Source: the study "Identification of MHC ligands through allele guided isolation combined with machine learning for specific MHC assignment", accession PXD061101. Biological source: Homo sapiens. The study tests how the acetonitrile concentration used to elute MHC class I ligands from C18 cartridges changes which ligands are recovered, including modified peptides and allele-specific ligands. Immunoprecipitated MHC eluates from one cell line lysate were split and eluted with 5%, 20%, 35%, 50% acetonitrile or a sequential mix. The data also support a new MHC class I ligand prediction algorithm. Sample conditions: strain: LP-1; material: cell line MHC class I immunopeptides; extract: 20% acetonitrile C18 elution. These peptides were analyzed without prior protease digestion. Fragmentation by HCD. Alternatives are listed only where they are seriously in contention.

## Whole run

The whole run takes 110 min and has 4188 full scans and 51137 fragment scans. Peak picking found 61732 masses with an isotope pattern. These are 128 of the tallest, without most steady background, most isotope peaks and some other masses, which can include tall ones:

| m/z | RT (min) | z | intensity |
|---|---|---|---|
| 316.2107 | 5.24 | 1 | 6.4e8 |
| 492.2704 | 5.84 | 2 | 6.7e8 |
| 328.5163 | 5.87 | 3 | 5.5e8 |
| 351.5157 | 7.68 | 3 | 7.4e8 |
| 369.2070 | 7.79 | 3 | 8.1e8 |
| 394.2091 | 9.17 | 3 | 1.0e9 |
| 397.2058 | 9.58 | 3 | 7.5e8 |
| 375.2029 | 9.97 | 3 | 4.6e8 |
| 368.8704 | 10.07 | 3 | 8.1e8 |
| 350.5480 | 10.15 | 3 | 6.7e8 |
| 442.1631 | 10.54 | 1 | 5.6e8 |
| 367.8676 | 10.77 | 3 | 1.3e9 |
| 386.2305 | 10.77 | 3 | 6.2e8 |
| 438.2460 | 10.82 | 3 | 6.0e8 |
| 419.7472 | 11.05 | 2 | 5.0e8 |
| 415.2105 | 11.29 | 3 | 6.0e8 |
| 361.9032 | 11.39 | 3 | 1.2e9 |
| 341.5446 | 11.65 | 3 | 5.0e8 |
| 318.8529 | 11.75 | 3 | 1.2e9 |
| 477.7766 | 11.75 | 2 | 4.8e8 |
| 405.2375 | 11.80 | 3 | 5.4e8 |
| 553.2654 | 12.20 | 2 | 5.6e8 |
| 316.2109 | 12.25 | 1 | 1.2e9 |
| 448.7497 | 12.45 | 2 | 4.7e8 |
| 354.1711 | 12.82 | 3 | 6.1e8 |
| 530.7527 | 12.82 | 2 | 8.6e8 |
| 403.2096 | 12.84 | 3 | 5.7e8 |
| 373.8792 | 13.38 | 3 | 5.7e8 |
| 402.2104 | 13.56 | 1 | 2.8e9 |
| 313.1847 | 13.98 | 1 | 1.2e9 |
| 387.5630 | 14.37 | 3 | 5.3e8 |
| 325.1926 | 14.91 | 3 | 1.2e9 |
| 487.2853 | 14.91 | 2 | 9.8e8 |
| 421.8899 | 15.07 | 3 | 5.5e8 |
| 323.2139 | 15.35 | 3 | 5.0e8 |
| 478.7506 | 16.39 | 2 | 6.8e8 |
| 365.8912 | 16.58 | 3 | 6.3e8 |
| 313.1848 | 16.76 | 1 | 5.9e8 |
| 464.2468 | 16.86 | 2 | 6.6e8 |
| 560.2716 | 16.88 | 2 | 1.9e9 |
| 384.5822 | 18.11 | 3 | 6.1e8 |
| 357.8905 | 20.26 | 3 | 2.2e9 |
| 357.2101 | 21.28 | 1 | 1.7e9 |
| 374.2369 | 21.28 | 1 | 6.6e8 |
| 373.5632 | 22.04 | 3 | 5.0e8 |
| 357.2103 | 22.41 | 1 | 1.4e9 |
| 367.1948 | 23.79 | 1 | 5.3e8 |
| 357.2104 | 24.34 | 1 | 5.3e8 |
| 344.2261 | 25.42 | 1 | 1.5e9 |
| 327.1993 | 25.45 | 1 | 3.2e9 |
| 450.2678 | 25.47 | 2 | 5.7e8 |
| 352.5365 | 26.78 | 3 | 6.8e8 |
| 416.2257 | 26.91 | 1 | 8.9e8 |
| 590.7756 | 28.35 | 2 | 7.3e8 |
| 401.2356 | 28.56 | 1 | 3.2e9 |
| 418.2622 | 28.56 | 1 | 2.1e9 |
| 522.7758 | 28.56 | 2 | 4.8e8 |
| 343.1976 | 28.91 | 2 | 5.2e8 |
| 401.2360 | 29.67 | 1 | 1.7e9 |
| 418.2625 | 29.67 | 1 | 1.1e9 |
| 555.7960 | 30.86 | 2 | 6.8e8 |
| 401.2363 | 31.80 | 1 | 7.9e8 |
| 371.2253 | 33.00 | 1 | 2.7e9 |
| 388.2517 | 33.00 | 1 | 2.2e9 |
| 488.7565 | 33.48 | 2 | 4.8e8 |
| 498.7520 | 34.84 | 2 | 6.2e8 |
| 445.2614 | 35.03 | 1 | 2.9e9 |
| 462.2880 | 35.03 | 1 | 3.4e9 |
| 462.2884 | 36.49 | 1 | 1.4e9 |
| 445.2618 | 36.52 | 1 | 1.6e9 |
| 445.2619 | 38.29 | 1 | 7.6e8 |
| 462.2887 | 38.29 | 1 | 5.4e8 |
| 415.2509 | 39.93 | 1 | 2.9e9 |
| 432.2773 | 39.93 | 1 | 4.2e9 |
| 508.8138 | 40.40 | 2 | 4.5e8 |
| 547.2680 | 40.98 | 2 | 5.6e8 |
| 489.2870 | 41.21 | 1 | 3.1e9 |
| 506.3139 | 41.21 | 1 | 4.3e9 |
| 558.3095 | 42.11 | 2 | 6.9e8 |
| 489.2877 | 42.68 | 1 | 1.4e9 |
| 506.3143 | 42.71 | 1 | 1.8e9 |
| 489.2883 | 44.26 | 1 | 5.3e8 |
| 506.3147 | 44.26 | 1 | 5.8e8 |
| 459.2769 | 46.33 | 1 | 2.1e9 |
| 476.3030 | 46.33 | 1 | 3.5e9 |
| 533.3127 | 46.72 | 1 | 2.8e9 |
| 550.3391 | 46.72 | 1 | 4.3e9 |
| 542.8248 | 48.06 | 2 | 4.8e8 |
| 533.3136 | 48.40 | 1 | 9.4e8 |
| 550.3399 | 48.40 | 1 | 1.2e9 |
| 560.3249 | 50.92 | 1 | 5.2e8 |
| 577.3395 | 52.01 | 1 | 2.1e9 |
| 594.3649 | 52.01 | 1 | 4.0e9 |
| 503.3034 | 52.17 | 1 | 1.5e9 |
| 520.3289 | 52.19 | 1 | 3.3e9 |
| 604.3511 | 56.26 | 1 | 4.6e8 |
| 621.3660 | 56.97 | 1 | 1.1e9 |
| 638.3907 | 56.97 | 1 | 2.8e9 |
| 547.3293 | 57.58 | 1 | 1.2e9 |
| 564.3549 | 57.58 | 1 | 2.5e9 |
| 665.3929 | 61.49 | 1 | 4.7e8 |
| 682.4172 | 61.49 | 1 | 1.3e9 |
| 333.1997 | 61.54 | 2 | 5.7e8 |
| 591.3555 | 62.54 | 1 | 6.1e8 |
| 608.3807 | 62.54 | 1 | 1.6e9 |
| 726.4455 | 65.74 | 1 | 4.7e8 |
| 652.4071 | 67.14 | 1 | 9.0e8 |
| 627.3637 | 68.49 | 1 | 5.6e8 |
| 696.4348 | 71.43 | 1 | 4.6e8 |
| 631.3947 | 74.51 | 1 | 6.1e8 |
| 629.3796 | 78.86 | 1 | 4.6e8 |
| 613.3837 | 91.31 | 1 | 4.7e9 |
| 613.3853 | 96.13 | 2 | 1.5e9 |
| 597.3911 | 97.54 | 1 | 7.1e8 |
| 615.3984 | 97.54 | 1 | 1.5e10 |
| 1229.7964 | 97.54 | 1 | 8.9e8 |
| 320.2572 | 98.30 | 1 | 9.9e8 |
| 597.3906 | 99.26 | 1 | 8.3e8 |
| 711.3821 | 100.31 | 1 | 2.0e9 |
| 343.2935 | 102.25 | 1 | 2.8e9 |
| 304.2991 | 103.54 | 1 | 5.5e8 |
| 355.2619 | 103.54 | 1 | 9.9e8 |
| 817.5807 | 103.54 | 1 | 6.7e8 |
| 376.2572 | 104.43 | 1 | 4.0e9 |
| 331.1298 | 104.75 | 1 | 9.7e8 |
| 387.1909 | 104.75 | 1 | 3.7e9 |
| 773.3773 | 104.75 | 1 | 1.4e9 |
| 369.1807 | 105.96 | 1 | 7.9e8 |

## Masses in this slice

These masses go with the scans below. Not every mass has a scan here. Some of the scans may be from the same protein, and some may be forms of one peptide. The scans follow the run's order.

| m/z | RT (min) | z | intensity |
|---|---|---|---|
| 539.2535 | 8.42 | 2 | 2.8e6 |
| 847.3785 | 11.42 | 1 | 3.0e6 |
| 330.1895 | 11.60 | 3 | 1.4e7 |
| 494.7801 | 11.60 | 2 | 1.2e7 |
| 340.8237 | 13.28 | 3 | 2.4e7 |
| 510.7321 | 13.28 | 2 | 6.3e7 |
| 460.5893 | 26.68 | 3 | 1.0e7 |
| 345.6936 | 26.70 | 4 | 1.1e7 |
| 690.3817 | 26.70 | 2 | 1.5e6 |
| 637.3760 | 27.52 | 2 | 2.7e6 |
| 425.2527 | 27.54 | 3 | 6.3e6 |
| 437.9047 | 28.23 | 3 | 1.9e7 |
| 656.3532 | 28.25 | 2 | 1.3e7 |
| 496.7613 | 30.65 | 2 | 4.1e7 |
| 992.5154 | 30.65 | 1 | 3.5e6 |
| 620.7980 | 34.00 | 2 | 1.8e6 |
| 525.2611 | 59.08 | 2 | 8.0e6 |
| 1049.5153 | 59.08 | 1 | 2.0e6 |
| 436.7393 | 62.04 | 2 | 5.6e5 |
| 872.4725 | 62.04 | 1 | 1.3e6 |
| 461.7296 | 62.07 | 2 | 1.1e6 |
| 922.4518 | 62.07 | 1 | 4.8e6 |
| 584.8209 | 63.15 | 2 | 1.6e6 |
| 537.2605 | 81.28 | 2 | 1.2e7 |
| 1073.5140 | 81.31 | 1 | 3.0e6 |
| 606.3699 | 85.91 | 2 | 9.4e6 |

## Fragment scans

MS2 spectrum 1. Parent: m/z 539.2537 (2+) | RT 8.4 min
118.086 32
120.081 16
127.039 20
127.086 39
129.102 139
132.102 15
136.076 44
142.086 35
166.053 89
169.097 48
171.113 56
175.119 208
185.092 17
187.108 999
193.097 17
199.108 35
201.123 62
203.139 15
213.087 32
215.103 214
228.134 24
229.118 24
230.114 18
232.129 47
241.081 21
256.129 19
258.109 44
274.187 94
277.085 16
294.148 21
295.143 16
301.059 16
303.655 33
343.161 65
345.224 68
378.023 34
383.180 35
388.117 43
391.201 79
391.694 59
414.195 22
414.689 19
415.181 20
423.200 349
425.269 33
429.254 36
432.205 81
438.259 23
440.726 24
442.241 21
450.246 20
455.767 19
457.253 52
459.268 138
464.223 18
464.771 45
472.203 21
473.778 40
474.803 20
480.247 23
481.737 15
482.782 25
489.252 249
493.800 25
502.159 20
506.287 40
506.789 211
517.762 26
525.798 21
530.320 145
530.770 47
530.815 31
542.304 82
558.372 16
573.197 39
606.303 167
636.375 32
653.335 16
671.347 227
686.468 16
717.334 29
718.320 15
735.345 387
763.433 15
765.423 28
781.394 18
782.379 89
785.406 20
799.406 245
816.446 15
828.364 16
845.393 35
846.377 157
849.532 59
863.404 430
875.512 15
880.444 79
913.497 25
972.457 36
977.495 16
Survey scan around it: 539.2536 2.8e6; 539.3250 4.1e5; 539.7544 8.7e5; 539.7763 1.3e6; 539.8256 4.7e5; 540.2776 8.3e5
Proposed peptide: DVQEM(ox)NAVR (secure)
Protein: 5-aminolevulinate synthase, non-specific, mitochondrial (ALAS1, P13196)
Labelled peaks: 187.108 (a2+), 863.404 (y7+), 735.345 (y6+), 423.200 (y7-H2O++), 799.406 (y7-CH4SO+), 671.347 (y6-CH4SO+), 215.103 (b2+), 175.119 (y1+), 606.303 (y5+), 846.377 (y7-NH3+), 459.268 (y4+), 274.187 (y2+), 542.304 (y5-CH4SO+), 432.205 (y7++), 345.224 (y3+), 343.161 (b3+), 171.113 (AV internal), 258.109 (QE internal), 845.393 (y7-H2O+), 303.655 (y5++), 717.334 (y6-H2O+), 228.134 (VQ internal), 472.203 (b4+), 442.241 (y4-NH3+), 230.114 (QE-CO internal), 295.143 (y5-NH3++), 277.085 (EM(ox) internal), 481.737 (y8++), 718.320 (y6-NH3+)

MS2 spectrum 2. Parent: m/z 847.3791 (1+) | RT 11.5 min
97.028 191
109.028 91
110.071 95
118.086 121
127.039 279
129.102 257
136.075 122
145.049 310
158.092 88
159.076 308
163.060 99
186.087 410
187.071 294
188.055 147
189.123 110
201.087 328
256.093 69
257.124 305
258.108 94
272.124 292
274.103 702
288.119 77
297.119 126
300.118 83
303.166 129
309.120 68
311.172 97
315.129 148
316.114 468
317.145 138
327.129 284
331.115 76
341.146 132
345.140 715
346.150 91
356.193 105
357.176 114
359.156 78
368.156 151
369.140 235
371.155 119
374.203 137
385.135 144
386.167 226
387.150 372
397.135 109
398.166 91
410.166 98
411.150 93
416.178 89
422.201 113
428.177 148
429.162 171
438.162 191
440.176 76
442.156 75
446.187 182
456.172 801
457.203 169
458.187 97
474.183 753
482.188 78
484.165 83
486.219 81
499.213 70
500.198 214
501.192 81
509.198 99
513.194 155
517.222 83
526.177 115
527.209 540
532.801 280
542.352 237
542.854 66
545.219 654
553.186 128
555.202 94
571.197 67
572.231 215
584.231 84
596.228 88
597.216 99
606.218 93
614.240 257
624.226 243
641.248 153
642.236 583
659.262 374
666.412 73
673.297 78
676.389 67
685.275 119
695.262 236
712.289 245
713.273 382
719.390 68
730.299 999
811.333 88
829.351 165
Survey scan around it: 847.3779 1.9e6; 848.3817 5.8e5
Proposed peptide: SADAEANAV (secure)
Protein: Rho guanine nucleotide exchange factor TIAM1 (TIAM1, Q13009)
Labelled peaks: 730.299 (b8+), 456.172 (b5-H2O+), 474.183 (b5+), 345.140 (b4+), 274.103 (b3+), 545.219 (b6+), 642.236 (b7-NH3+), 527.209 (b6-H2O+), 316.114 (DAE internal), 186.087 (AN internal), 713.273 (b8-NH3+), 659.262 (b7+), 387.150 (ADAE internal), 201.087 (AE internal), 159.076 (b2+), 257.124 (ANA internal), 187.071 (AD internal), 272.124 (AEA internal), 327.129 (b4-H2O+), 712.289 (b8-H2O+), 386.167 (AEAN internal), 446.187 (a5+), 641.248 (b7-H2O+), 315.129 (EAN internal), 317.145 (a4+), 374.203 (y4+), 303.166 (y3+), 297.119 (EAN-H2O internal), 118.086 (y1+), 357.176 (y4-NH3+), 189.123 (y2+), 356.193 (y4-H2O+), 258.108 (ADA internal), 158.092 (AN-CO internal), 517.222 (a6+), 486.219 (y5-NH3+)

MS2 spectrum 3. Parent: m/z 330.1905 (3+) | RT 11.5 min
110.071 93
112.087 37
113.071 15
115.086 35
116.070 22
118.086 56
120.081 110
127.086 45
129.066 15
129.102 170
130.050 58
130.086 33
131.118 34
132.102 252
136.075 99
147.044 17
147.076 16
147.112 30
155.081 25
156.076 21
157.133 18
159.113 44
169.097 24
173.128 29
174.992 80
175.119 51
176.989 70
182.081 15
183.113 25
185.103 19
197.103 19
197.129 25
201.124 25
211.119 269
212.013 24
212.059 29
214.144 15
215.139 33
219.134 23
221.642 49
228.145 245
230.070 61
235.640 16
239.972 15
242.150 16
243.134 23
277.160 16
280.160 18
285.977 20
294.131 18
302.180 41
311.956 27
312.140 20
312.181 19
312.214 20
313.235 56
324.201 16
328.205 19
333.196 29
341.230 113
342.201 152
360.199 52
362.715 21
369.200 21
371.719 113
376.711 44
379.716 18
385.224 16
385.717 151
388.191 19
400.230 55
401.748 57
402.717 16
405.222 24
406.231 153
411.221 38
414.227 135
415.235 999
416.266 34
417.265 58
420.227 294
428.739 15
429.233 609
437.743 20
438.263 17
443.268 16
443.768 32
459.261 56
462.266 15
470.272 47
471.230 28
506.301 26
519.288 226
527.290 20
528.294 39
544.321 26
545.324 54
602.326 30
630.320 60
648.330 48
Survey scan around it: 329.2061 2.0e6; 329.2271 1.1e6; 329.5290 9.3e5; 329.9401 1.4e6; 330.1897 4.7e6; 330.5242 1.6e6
Proposed peptide: ARLEGRSSL (secure)
Protein: DNA repair protein XRCC2 (XRCC2, O43543)
Labelled peaks: 429.233 (b8++), 420.227 (b8-H2O++), 211.119 (b2-NH3+), 132.102 (y1+), 228.145 (b2+), 519.288 (y5+), 342.201 (b6++), 385.717 (b7++), 341.230 (b3+), 630.320 (y6-H2O+), 459.261 (y8++), 313.235 (a3+), 648.330 (y6+), 470.272 (b4+), 376.711 (b7-H2O++), 112.087 (R-NH3 immonium), 215.139 (LE-CO internal), 333.196 (b6-H2O++), 201.124 (y2-H2O+), 219.134 (y2+), 243.134 (LE internal), 527.290 (b5+), 388.191 (GRSS internal), 235.640 (b4++), 324.201 (b3-NH3+), 462.266 (y4+)

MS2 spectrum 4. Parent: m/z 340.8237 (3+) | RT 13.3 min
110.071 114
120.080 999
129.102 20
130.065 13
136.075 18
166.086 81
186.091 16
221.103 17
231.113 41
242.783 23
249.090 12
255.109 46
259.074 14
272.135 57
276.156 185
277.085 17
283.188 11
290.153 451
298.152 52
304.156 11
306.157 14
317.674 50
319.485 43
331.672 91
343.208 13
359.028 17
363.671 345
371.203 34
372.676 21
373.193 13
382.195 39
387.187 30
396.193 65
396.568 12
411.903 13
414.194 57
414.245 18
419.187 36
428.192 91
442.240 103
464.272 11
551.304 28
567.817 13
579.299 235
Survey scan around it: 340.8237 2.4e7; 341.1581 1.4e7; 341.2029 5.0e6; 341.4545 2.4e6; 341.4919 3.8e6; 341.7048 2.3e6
Proposed peptide: DRVAHM(ox)EF (secure)
Protein: Spectrin beta chain, non-erythrocytic 1 (SPTBN1, Q01082)
Labelled peaks: 120.080 (F immonium), 290.153 (b5++), 363.671 (b6++), 579.299 (b5+), 110.071 (H immonium), 442.240 (b4+), 428.192 (b7++), 166.086 (y1+), 272.135 (b2+), 255.109 (b2-NH3+), 419.187 (b7-H2O++), 371.203 (b3+), 551.304 (a5+), 414.245 (a4+), 277.085 (M(ox)E internal), 259.074 (M(ox)E-H2O internal), 343.208 (a3+), 249.090 (M(ox)E-CO internal), 464.272 (RVAH internal)

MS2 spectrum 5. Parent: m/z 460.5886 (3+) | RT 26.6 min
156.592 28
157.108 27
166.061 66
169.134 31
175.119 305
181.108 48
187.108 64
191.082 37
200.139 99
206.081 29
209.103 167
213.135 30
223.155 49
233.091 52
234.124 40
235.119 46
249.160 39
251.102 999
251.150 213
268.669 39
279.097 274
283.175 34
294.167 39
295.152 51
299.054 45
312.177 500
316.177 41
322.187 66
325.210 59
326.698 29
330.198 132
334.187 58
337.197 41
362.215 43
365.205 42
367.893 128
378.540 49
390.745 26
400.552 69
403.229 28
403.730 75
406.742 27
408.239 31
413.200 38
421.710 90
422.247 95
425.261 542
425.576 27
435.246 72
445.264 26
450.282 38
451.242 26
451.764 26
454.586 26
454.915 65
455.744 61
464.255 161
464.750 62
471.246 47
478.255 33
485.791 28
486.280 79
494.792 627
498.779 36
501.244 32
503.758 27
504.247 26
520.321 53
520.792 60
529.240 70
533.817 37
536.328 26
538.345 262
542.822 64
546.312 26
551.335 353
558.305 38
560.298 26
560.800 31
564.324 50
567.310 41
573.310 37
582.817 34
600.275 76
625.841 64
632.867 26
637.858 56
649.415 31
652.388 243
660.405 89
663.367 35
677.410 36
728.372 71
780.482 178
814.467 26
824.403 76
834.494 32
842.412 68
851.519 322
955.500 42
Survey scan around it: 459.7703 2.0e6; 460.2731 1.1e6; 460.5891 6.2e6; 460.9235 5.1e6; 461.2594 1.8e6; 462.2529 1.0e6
Proposed peptide: DYLHAKNIIHR (secure)
Protein: Serine/threonine-protein kinase A-Raf (ARAF, P10398) (or a close relative)
Labelled peaks: 251.102 (a2+), 494.792 (y8++), 425.261 (y3+), 312.177 (y2+), 551.335 (y9++), 851.519 (y7+), 175.119 (y1+), 279.097 (b2+), 538.345 (y4+), 652.388 (y5+), 251.150 (LH internal), 780.482 (y6+), 209.103 (HA internal), 330.198 (y8+++), 367.893 (y9+++), 200.139 (AK internal), 422.247 (y10+++), 421.710 (b7++), 486.280 (y8-NH3++), 824.403 (b7-H2O+), 600.275 (b5+), 728.372 (b6+), 529.240 (b4+), 842.412 (b7+), 322.187 (LHA internal), 454.915 (prec-NH3+++), 542.822 (y9-NH3++), 295.152 (y2-NH3+), 223.155 (LH-CO internal), 181.108 (HA-CO internal), 955.500 (b8+), 337.197 (HAK internal), 294.167 (y2-H2O+), 413.200 (b7-NH3++), 450.282 (LHAK internal), 478.255 (b8++), 834.494 (y7-NH3+), 501.244 (a4+), 408.239 (y3-NH3+), 213.135 (y3++), 326.698 (y5++), 156.592 (y2++), 157.108 (y1-H2O+), 632.867 (y10++), 390.745 (y6++), 454.586 (prec-H2O+++), 451.242 (HAKN internal)

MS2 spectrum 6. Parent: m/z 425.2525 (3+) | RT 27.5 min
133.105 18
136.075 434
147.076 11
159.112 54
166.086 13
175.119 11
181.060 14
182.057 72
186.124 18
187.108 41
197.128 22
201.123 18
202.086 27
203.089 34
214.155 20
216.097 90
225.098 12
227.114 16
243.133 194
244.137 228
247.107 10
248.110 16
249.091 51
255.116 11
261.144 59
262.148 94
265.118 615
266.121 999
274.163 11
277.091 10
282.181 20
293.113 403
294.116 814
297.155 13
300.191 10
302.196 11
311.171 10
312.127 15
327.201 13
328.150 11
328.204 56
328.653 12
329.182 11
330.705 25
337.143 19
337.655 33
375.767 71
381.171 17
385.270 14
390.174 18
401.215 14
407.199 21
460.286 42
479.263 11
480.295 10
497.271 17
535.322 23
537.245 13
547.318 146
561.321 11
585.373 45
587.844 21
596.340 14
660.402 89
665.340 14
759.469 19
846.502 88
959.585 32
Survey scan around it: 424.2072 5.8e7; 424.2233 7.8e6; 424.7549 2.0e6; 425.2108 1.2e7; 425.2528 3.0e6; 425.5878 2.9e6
Proposed peptide: VSQISVLSGGKAK (probable)
Protein: Actin-related protein 2/3 complex subunit 1B (ARPC1B, O15143)
Labelled peaks: 547.318 (y6+), 660.402 (y7+), 846.502 (y9+), 159.112 (a2+), 460.286 (y5+), 187.108 (b2+), 959.585 (y10+), 330.705 (y7++), 535.322 (y11-H2O++), 587.844 (y12++), 759.469 (y8+), 201.123 (y2-NH3+), 497.271 (b5-H2O+), 596.340 (b6-H2O+), 297.155 (b3-H2O+), 274.163 (y6++), 480.295 (y10++)

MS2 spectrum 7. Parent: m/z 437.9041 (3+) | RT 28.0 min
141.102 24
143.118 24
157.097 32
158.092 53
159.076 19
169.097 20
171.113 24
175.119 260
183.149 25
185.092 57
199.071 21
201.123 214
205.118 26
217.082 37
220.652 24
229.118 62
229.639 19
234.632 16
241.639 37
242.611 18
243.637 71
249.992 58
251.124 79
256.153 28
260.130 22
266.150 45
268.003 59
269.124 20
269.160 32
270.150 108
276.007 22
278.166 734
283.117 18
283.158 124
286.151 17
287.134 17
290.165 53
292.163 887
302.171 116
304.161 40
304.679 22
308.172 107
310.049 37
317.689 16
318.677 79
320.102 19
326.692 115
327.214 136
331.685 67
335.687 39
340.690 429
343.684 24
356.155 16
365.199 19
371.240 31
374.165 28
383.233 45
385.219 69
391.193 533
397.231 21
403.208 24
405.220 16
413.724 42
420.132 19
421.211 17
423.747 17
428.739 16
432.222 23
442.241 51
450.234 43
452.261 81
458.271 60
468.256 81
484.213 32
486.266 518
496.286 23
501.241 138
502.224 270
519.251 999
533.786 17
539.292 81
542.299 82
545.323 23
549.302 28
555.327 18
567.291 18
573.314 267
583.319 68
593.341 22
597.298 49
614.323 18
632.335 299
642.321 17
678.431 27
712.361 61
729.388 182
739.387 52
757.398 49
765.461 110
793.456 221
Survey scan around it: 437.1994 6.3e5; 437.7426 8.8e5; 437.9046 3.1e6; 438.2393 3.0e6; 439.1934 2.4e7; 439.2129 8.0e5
Proposed peptide: DIRTPPLQSER (secure)
Protein: Fizzy-related protein homolog (FZR1, Q9UM11)
Labelled peaks: 519.251 (y4+), 292.163 (b5++), 391.193 (y3+), 486.266 (b4+), 340.690 (b6++), 632.335 (y5+), 502.224 (y4-NH3+), 175.119 (y1+), 793.456 (b7+), 201.123 (a2+), 729.388 (y6+), 501.241 (y4-H2O+), 283.158 (b5-H2O++), 765.461 (a7+), 542.299 (y9++), 452.261 (RTPP internal), 468.256 (b4-H2O+), 251.124 (y4-H2O++), 243.637 (b4++), 385.219 (b3+), 583.319 (b5+), 331.685 (b6-H2O++), 229.118 (b2+), 712.361 (y6-NH3+), 458.271 (a4+), 158.092 (y1-NH3+), 413.724 (y7++), 304.161 (y2+), 217.082 (SE internal), 371.240 (IRT internal), 374.165 (y3-NH3+), 260.130 (y4++), 397.231 (b7++), 199.071 (SE-H2O internal), 365.199 (y6++), 555.327 (a5+), 614.323 (y5-H2O+), 533.786 (y9-NH3++), 286.151 (y2-H2O+), 287.134 (y2-NH3+), 234.632 (b4-H2O++)

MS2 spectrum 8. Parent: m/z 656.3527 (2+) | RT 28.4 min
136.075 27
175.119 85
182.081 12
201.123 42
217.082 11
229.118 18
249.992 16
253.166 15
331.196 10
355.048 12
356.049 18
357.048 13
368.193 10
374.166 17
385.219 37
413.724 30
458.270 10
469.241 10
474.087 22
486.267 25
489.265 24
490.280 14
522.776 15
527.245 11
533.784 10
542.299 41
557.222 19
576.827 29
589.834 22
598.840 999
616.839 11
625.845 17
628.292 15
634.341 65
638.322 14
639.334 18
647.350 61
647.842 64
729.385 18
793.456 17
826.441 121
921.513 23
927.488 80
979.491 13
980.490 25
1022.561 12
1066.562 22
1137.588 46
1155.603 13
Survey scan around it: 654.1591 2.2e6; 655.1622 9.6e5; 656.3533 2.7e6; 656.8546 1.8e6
The same neutral mass as scan 7, at another charge and at about the same time. Shared peaks include scan 7's b2+, b3+, b4+, b7+, y1+, y6+, y7++ and y9++.
Proposed peptide: DIRTPPLQSER (secure)
Protein: Fizzy-related protein homolog (FZR1, Q9UM11)
Labelled peaks: 598.840 (y10++), 826.441 (y7+), 175.119 (y1+), 927.488 (y8+), 647.842 (prec-NH3++), 647.350 (prec-H2O++), 1137.588 (b10+), 201.123 (a2+), 542.299 (y9++), 385.219 (b3+), 413.724 (y7++), 486.267 (b4+), 921.513 (b8+), 1066.562 (y9-NH3+), 589.834 (y10-H2O++), 729.385 (y6+), 229.118 (b2+), 374.166 (y3-NH3+), 793.456 (b7+), 217.082 (SE internal), 368.193 (b3-NH3+), 533.784 (y9-NH3++), 458.270 (a4+), 469.241 (b4-NH3+)

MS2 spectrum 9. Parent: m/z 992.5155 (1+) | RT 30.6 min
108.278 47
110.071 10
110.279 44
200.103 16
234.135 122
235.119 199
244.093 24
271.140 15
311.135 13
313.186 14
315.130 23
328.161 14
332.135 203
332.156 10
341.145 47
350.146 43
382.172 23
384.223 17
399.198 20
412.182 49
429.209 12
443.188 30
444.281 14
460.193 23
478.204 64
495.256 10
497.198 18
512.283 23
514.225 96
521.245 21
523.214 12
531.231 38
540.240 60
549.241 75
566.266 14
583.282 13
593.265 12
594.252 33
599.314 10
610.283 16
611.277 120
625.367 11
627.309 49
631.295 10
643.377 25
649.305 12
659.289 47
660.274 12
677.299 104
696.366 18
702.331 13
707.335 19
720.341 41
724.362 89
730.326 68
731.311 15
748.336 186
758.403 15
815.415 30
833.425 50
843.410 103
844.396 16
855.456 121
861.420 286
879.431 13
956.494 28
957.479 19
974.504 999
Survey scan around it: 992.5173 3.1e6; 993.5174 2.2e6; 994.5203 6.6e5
Proposed peptide: HPDQAQAIL (secure)
Protein: Spectrin beta chain, non-erythrocytic 1 (SPTBN1, Q01082)
Labelled peaks: 974.504 (prec-H2O+), 861.420 (b8+), 235.119 (b2+), 748.336 (b7+), 855.456 (y8+), 611.277 (PDQAQA internal), 677.299 (b6+), 843.410 (b8-H2O+), 549.241 (b5+), 730.326 (b7-H2O+), 478.204 (b4+), 540.240 (PDQAQ internal), 833.425 (a8+), 412.182 (PDQA internal), 659.289 (b6-H2O+), 341.145 (PDQ internal), 350.146 (b3+), 720.341 (a7+), 531.231 (b5-H2O+), 443.188 (DQAQ internal), 643.377 (y6+), 244.093 (DQ internal), 460.193 (b4-H2O+), 315.130 (DQA internal), 521.245 (a5+), 399.198 (QAQA internal), 384.223 (AQAI internal), 844.396 (b8-NH3+), 200.103 (QA internal), 271.140 (AQA internal), 758.403 (y7+), 731.311 (b7-NH3+), 444.281 (y4+), 328.161 (QAQ internal), 313.186 (QAI internal), 649.305 (a6+), 660.274 (b6-NH3+), 110.071 (H immonium)

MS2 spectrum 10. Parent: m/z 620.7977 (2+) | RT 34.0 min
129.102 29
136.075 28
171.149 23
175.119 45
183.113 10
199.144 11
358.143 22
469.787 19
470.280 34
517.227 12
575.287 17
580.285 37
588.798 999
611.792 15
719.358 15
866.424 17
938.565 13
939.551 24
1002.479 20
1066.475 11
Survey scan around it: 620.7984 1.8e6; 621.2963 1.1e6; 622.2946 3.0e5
Proposed peptide: (pyro)-QVM(ox)FRNYQR (probable)
Protein: Chromodomain-helicase-DNA-binding protein 4 (CHD4, Q14839)
Labelled peaks: 588.798 (prec-CH4SO++), 175.119 (y1+), 580.285 (y4+), 136.075 (Y immonium), 358.143 (b3+), 1002.479 (b8-CH4SO+), 866.424 (y6-NH3+), 611.792 (prec-H2O++), 719.358 (y5-NH3+), 1066.475 (b8+), 183.113 (a2+)

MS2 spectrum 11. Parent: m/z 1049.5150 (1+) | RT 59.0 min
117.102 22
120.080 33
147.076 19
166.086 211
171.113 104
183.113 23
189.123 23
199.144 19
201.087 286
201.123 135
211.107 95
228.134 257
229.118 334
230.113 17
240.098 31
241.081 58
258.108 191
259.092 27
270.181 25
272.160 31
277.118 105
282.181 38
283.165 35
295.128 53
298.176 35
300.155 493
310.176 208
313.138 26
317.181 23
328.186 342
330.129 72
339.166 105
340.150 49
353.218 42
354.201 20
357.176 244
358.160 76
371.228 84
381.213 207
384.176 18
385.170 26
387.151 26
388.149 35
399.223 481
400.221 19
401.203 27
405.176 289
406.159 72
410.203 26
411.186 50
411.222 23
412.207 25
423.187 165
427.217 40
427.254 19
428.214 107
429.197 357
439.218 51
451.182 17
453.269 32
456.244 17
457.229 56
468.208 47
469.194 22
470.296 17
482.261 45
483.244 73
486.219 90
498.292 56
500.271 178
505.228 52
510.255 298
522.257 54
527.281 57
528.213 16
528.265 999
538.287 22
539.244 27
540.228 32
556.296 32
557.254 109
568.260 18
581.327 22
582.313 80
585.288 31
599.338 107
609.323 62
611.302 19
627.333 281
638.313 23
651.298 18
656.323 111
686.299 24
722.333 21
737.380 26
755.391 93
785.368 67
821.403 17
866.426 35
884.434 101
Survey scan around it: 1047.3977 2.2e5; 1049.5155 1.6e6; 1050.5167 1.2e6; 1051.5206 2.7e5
Proposed peptide: EVVAEVQEF (secure)
Protein: Vacuolar protein sorting-associated protein 45 (VPS45, Q9NRW7)
Labelled peaks: 528.265 (b5+), 300.155 (VAE internal), 399.223 (b4+), 328.186 (b3+), 229.118 (b2+), 510.255 (b5-H2O+), 405.176 (y3-H2O+), 201.087 (AE internal), 627.333 (b6+), 228.134 (VQ internal), 357.176 (EVQ internal), 166.086 (y1+), 381.213 (b4-H2O+), 258.108 (QE internal), 500.271 (a5+), 423.187 (y3+), 201.123 (a2+), 428.214 (AEVQ internal), 599.338 (a6+), 277.118 (y2-H2O+), 339.166 (EVQ-H2O internal), 171.113 (VA internal), 884.434 (b8+), 755.391 (b7+), 486.219 (EVQE internal), 371.228 (a4+), 609.323 (b6-H2O+), 522.257 (y4+), 295.128 (y2+), 505.228 (y4-NH3+), 866.426 (b8-H2O+), 120.080 (F immonium), 240.098 (QE-H2O internal), 737.380 (b7-H2O+), 270.181 (VVA internal), 722.333 (y6+), 199.144 (VV internal), 651.298 (y5+), 230.113 (QE-CO internal), 821.403 (y7+)

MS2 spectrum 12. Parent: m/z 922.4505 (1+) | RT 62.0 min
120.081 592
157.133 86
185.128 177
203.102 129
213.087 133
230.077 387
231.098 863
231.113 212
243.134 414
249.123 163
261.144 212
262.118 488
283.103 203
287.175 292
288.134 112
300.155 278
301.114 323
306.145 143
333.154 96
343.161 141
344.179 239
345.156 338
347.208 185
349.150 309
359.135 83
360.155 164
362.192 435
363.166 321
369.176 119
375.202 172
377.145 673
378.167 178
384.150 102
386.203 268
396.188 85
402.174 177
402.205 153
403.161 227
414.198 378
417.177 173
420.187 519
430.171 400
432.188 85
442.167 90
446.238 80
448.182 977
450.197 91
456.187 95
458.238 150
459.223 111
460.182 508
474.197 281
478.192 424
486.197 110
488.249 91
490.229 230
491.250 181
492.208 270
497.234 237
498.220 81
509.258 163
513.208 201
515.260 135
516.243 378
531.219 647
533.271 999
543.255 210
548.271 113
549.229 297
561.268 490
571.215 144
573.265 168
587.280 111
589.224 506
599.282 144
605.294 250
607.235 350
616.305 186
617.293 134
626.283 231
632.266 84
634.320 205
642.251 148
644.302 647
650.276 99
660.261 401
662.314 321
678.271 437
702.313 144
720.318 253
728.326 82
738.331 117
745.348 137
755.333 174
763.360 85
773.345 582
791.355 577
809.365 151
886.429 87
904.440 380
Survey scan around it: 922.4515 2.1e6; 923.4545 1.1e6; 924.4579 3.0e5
Proposed peptide: IADGGFTEL (secure)
Protein: Chromodomain-helicase-DNA-binding protein 4 (CHD4, Q14839) (or a close relative)
Labelled peaks: 533.271 (a6+), 377.145 (DGGF internal), 644.302 (b7-H2O+), 120.081 (F immonium), 773.345 (b8-H2O+), 791.355 (b8+), 561.268 (b6+), 262.118 (GGF internal), 362.192 (y3+), 243.134 (y2-H2O+), 230.077 (DGG internal), 904.440 (prec-H2O+), 414.198 (b5+), 301.114 (ADGG internal), 363.166 (GGFT internal), 662.314 (b7+), 300.155 (b3+), 386.203 (a5+), 720.318 (y7-H2O+), 605.294 (y6-H2O+), 344.179 (y3-H2O+), 261.144 (y2+), 543.255 (b6-H2O+), 634.320 (a7+), 491.250 (y4-H2O+), 378.167 (FTE internal), 185.128 (b2+), 360.155 (FTE-H2O internal), 509.258 (y4+), 809.365 (y8+), 306.145 (GFT internal), 738.331 (y7+), 548.271 (y5-H2O+), 288.134 (GFT-H2O internal), 157.133 (a2+), 396.188 (b5-H2O+), 763.360 (a8+)

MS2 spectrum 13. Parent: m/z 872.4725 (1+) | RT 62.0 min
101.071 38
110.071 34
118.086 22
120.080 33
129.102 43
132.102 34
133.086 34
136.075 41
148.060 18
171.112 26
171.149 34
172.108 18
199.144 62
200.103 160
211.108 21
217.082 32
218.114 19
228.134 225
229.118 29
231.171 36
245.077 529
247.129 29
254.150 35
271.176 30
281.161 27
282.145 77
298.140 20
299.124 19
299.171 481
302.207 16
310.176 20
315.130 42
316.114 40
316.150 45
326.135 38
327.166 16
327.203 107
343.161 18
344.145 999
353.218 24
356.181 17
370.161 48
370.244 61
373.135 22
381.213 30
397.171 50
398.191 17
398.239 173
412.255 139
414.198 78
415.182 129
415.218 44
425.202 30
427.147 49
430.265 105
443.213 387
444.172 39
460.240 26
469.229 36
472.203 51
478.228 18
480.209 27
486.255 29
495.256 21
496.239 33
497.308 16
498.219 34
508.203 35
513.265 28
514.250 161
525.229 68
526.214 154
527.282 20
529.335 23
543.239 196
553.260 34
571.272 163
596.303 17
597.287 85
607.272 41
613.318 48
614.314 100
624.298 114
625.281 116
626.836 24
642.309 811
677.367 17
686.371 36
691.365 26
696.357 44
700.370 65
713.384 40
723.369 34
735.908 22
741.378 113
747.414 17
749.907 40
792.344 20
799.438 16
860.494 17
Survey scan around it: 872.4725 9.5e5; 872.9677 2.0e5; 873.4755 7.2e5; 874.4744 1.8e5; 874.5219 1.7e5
Proposed peptide: DEVVQAVL (secure)
Protein: Torsin-2A (TOR2A, Q5JU69)
Labelled peaks: 344.145 (b3+), 642.309 (b6+), 245.077 (b2+), 299.171 (VQA internal), 443.213 (b4+), 228.134 (VQ internal), 398.239 (VVQA internal), 571.272 (b5+), 200.103 (QA internal), 412.255 (y4-H2O+), 625.281 (b6-NH3+), 624.298 (b6-H2O+), 741.378 (b7+), 327.203 (VVQ internal), 430.265 (y4+), 614.314 (a6+), 199.144 (VV internal), 316.150 (a3+), 415.218 (a4+), 713.384 (a7+), 101.071 (Q immonium), 231.171 (y2+), 171.149 (VV-CO internal), 553.260 (b5-H2O+), 723.369 (b7-H2O+), 132.102 (y1+), 217.082 (a2+), 425.202 (b4-H2O+), 229.118 (EV internal), 171.112 (AV internal), 529.335 (y5+), 211.108 (EV-H2O internal), 172.108 (QA-CO internal), 302.207 (y3+)

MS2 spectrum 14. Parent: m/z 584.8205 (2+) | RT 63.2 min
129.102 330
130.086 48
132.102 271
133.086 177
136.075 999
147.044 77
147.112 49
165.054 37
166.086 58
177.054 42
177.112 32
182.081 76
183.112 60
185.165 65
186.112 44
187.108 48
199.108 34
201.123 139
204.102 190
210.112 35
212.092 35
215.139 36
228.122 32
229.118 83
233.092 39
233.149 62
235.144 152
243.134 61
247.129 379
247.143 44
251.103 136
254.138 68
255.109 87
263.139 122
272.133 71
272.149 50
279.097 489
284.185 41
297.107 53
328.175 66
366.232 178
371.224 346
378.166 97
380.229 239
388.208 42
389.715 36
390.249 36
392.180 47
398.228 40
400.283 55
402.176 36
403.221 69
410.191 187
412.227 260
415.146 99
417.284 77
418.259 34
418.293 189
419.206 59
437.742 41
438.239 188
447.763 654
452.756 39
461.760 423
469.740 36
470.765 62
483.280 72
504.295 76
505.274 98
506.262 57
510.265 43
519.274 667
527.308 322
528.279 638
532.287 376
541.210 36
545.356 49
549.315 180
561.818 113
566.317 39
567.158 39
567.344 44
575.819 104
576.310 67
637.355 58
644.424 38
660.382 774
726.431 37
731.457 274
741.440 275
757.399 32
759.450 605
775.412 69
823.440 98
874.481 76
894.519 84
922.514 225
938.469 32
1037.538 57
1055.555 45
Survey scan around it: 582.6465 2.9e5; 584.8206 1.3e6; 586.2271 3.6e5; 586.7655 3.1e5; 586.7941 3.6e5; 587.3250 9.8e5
Proposed peptide: DRFLKVYDL (secure)
Protein: PAN2-PAN3 deadenylation complex catalytic subunit PAN2 (PAN2, Q504Q3)
Labelled peaks: 136.075 (Y immonium), 660.382 (b5+), 519.274 (b8++), 759.450 (b6+), 279.097 (YD internal), 461.760 (b7++), 247.129 (y2+), 532.287 (b4+), 371.224 (b6-H2O++), 527.308 (y8++), 741.440 (b6-H2O+), 731.457 (a6+), 132.102 (y1+), 380.229 (b6++), 922.514 (b7+), 410.191 (y3+), 235.144 (VY-CO internal), 251.103 (YD-CO internal), 263.139 (VY internal), 575.819 (prec-H2O++), 378.166 (VYD internal), 255.109 (b2-NH3+), 894.519 (a7+), 229.118 (y2-H2O+), 504.295 (a4+), 272.133 (b2+), 576.310 (prec-NH3++), 419.206 (b3+), 637.355 (y5+), 506.262 (KVYD internal), 1037.538 (b8+), 545.356 (RFLK internal), 392.180 (y3-H2O+), 510.265 (b8-H2O++), 452.756 (b7-H2O++), 402.176 (b3-NH3+)

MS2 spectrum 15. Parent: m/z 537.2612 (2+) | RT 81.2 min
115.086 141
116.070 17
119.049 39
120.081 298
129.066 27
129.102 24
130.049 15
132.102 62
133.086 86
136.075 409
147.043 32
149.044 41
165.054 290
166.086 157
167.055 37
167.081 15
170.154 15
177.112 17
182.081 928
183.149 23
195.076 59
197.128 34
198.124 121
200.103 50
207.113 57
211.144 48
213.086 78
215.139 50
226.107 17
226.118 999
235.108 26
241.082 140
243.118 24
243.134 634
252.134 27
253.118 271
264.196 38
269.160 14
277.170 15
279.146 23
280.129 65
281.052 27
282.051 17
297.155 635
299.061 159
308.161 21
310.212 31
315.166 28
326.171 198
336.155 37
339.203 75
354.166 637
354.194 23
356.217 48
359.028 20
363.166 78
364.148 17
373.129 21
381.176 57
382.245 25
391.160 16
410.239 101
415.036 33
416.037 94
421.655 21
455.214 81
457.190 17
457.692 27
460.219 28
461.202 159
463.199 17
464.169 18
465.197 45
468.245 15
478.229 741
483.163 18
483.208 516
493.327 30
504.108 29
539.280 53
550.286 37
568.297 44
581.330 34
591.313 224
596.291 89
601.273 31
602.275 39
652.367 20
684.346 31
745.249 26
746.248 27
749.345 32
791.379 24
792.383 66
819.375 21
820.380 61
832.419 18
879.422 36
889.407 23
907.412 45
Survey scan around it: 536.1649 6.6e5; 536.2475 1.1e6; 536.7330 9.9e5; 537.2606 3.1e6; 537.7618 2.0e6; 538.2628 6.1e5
Proposed peptide: (pyro)-QELEIPQAY (secure)
Protein: PAN2-PAN3 deadenylation complex catalytic subunit PAN2 (PAN2, Q504Q3)
Labelled peaks: 226.118 (PQ internal), 182.081 (y1+), 478.229 (y4+), 354.166 (b3+), 297.155 (PQA internal), 243.134 (EL internal), 483.208 (b4+), 136.075 (Y immonium), 253.118 (y2+), 591.313 (y5+), 326.171 (a3+), 461.202 (y4-NH3+), 241.082 (b2+), 198.124 (PQ-CO internal), 410.239 (IPQA internal), 596.291 (b5+), 455.214 (a4+), 363.166 (y3-H2O+), 213.086 (a2+), 339.203 (IPQ internal), 381.176 (y3+), 200.103 (QA internal), 215.139 (EL-CO internal), 211.144 (IP internal), 356.217 (LEI internal), 465.197 (b4-H2O+), 568.297 (a5+), 336.155 (b3-H2O+), 460.219 (y4-H2O+), 235.108 (y2-H2O+), 183.149 (IP-CO internal), 364.148 (y3-NH3+), 468.245 (EIPQ internal)

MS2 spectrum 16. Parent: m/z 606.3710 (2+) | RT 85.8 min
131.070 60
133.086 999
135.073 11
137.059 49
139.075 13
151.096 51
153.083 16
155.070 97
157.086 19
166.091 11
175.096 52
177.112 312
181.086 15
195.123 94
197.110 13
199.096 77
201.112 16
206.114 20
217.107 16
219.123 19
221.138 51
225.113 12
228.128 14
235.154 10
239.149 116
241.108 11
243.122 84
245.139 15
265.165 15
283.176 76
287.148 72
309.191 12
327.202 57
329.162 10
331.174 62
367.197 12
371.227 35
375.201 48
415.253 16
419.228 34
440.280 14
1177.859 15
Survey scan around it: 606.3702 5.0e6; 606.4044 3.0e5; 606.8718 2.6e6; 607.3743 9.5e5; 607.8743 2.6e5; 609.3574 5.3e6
Proposed peptide: unassigned

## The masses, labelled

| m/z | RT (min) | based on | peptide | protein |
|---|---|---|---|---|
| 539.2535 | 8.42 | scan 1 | DVQEM(ox)NAVR | ALAS1 |
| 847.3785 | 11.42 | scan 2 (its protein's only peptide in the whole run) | SADAEANAV | TIAM1 (rests on one peptide) |
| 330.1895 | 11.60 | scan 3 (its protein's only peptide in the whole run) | ARLEGRSSL | XRCC2 (rests on one peptide) |
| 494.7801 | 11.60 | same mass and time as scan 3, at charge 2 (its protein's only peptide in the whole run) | ARLEGRSSL | XRCC2 (rests on one peptide) |
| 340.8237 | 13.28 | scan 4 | DRVAHM(ox)EF | SPTBN1 |
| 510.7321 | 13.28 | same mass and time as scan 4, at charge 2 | DRVAHM(ox)EF | SPTBN1 |
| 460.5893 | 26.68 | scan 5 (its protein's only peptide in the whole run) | DYLHAKNIIHR | ARAF (or a close relative) (rests on one peptide) |
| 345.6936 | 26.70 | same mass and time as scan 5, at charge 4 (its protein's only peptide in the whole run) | DYLHAKNIIHR | ARAF (or a close relative) (rests on one peptide) |
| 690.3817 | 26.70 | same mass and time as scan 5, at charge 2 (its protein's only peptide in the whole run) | DYLHAKNIIHR | ARAF (or a close relative) (rests on one peptide) |
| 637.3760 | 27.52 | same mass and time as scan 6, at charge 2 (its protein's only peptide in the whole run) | VSQISVLSGGKAK | ARPC1B (rests on one peptide) |
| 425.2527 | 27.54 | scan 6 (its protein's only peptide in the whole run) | VSQISVLSGGKAK | ARPC1B (rests on one peptide) |
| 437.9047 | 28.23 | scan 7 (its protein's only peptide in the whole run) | DIRTPPLQSER | FZR1 (rests on one peptide) |
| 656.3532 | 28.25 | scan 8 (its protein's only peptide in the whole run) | DIRTPPLQSER | FZR1 (rests on one peptide) |
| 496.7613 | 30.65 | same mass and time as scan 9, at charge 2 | HPDQAQAIL | SPTBN1 |
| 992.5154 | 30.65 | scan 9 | HPDQAQAIL | SPTBN1 |
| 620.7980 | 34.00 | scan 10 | (pyro)-QVM(ox)FRNYQR | CHD4 |
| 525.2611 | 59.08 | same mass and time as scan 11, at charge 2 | EVVAEVQEF | VPS45 |
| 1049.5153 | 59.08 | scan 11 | EVVAEVQEF | VPS45 |
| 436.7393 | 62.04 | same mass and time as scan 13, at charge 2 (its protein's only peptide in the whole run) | DEVVQAVL | TOR2A (rests on one peptide) |
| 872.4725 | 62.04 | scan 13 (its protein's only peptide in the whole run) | DEVVQAVL | TOR2A (rests on one peptide) |
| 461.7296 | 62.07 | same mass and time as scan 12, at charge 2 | IADGGFTEL | CHD4 (or a close relative) |
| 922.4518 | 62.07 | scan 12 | IADGGFTEL | CHD4 (or a close relative) |
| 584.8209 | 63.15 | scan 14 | DRFLKVYDL | PAN2 |
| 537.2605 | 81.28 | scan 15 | (pyro)-QELEIPQAY | PAN2 |
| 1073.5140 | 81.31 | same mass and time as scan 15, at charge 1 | (pyro)-QELEIPQAY | PAN2 |
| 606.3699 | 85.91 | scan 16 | unlabelled | - |

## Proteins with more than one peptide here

- Scans 4 and 9: 2 peptides of Spectrin beta chain, non-erythrocytic 1 (SPTBN1, Q01082). These scans cover residues 611-618 and 1026-1034 of its 2364 residues.
- Scans 10 and 12: 2 peptides of Chromodomain-helicase-DNA-binding protein 4 (CHD4, Q14839). These scans cover residues 568-576 and 1700-1708 of its 1912 residues. 1 of the peptides could also come from a close relative.
- Scans 14 and 15: 2 peptides of PAN2-PAN3 deadenylation complex catalytic subunit PAN2 (PAN2, Q504Q3). These scans cover residues 264-272 and 629-637 of its 1202 residues.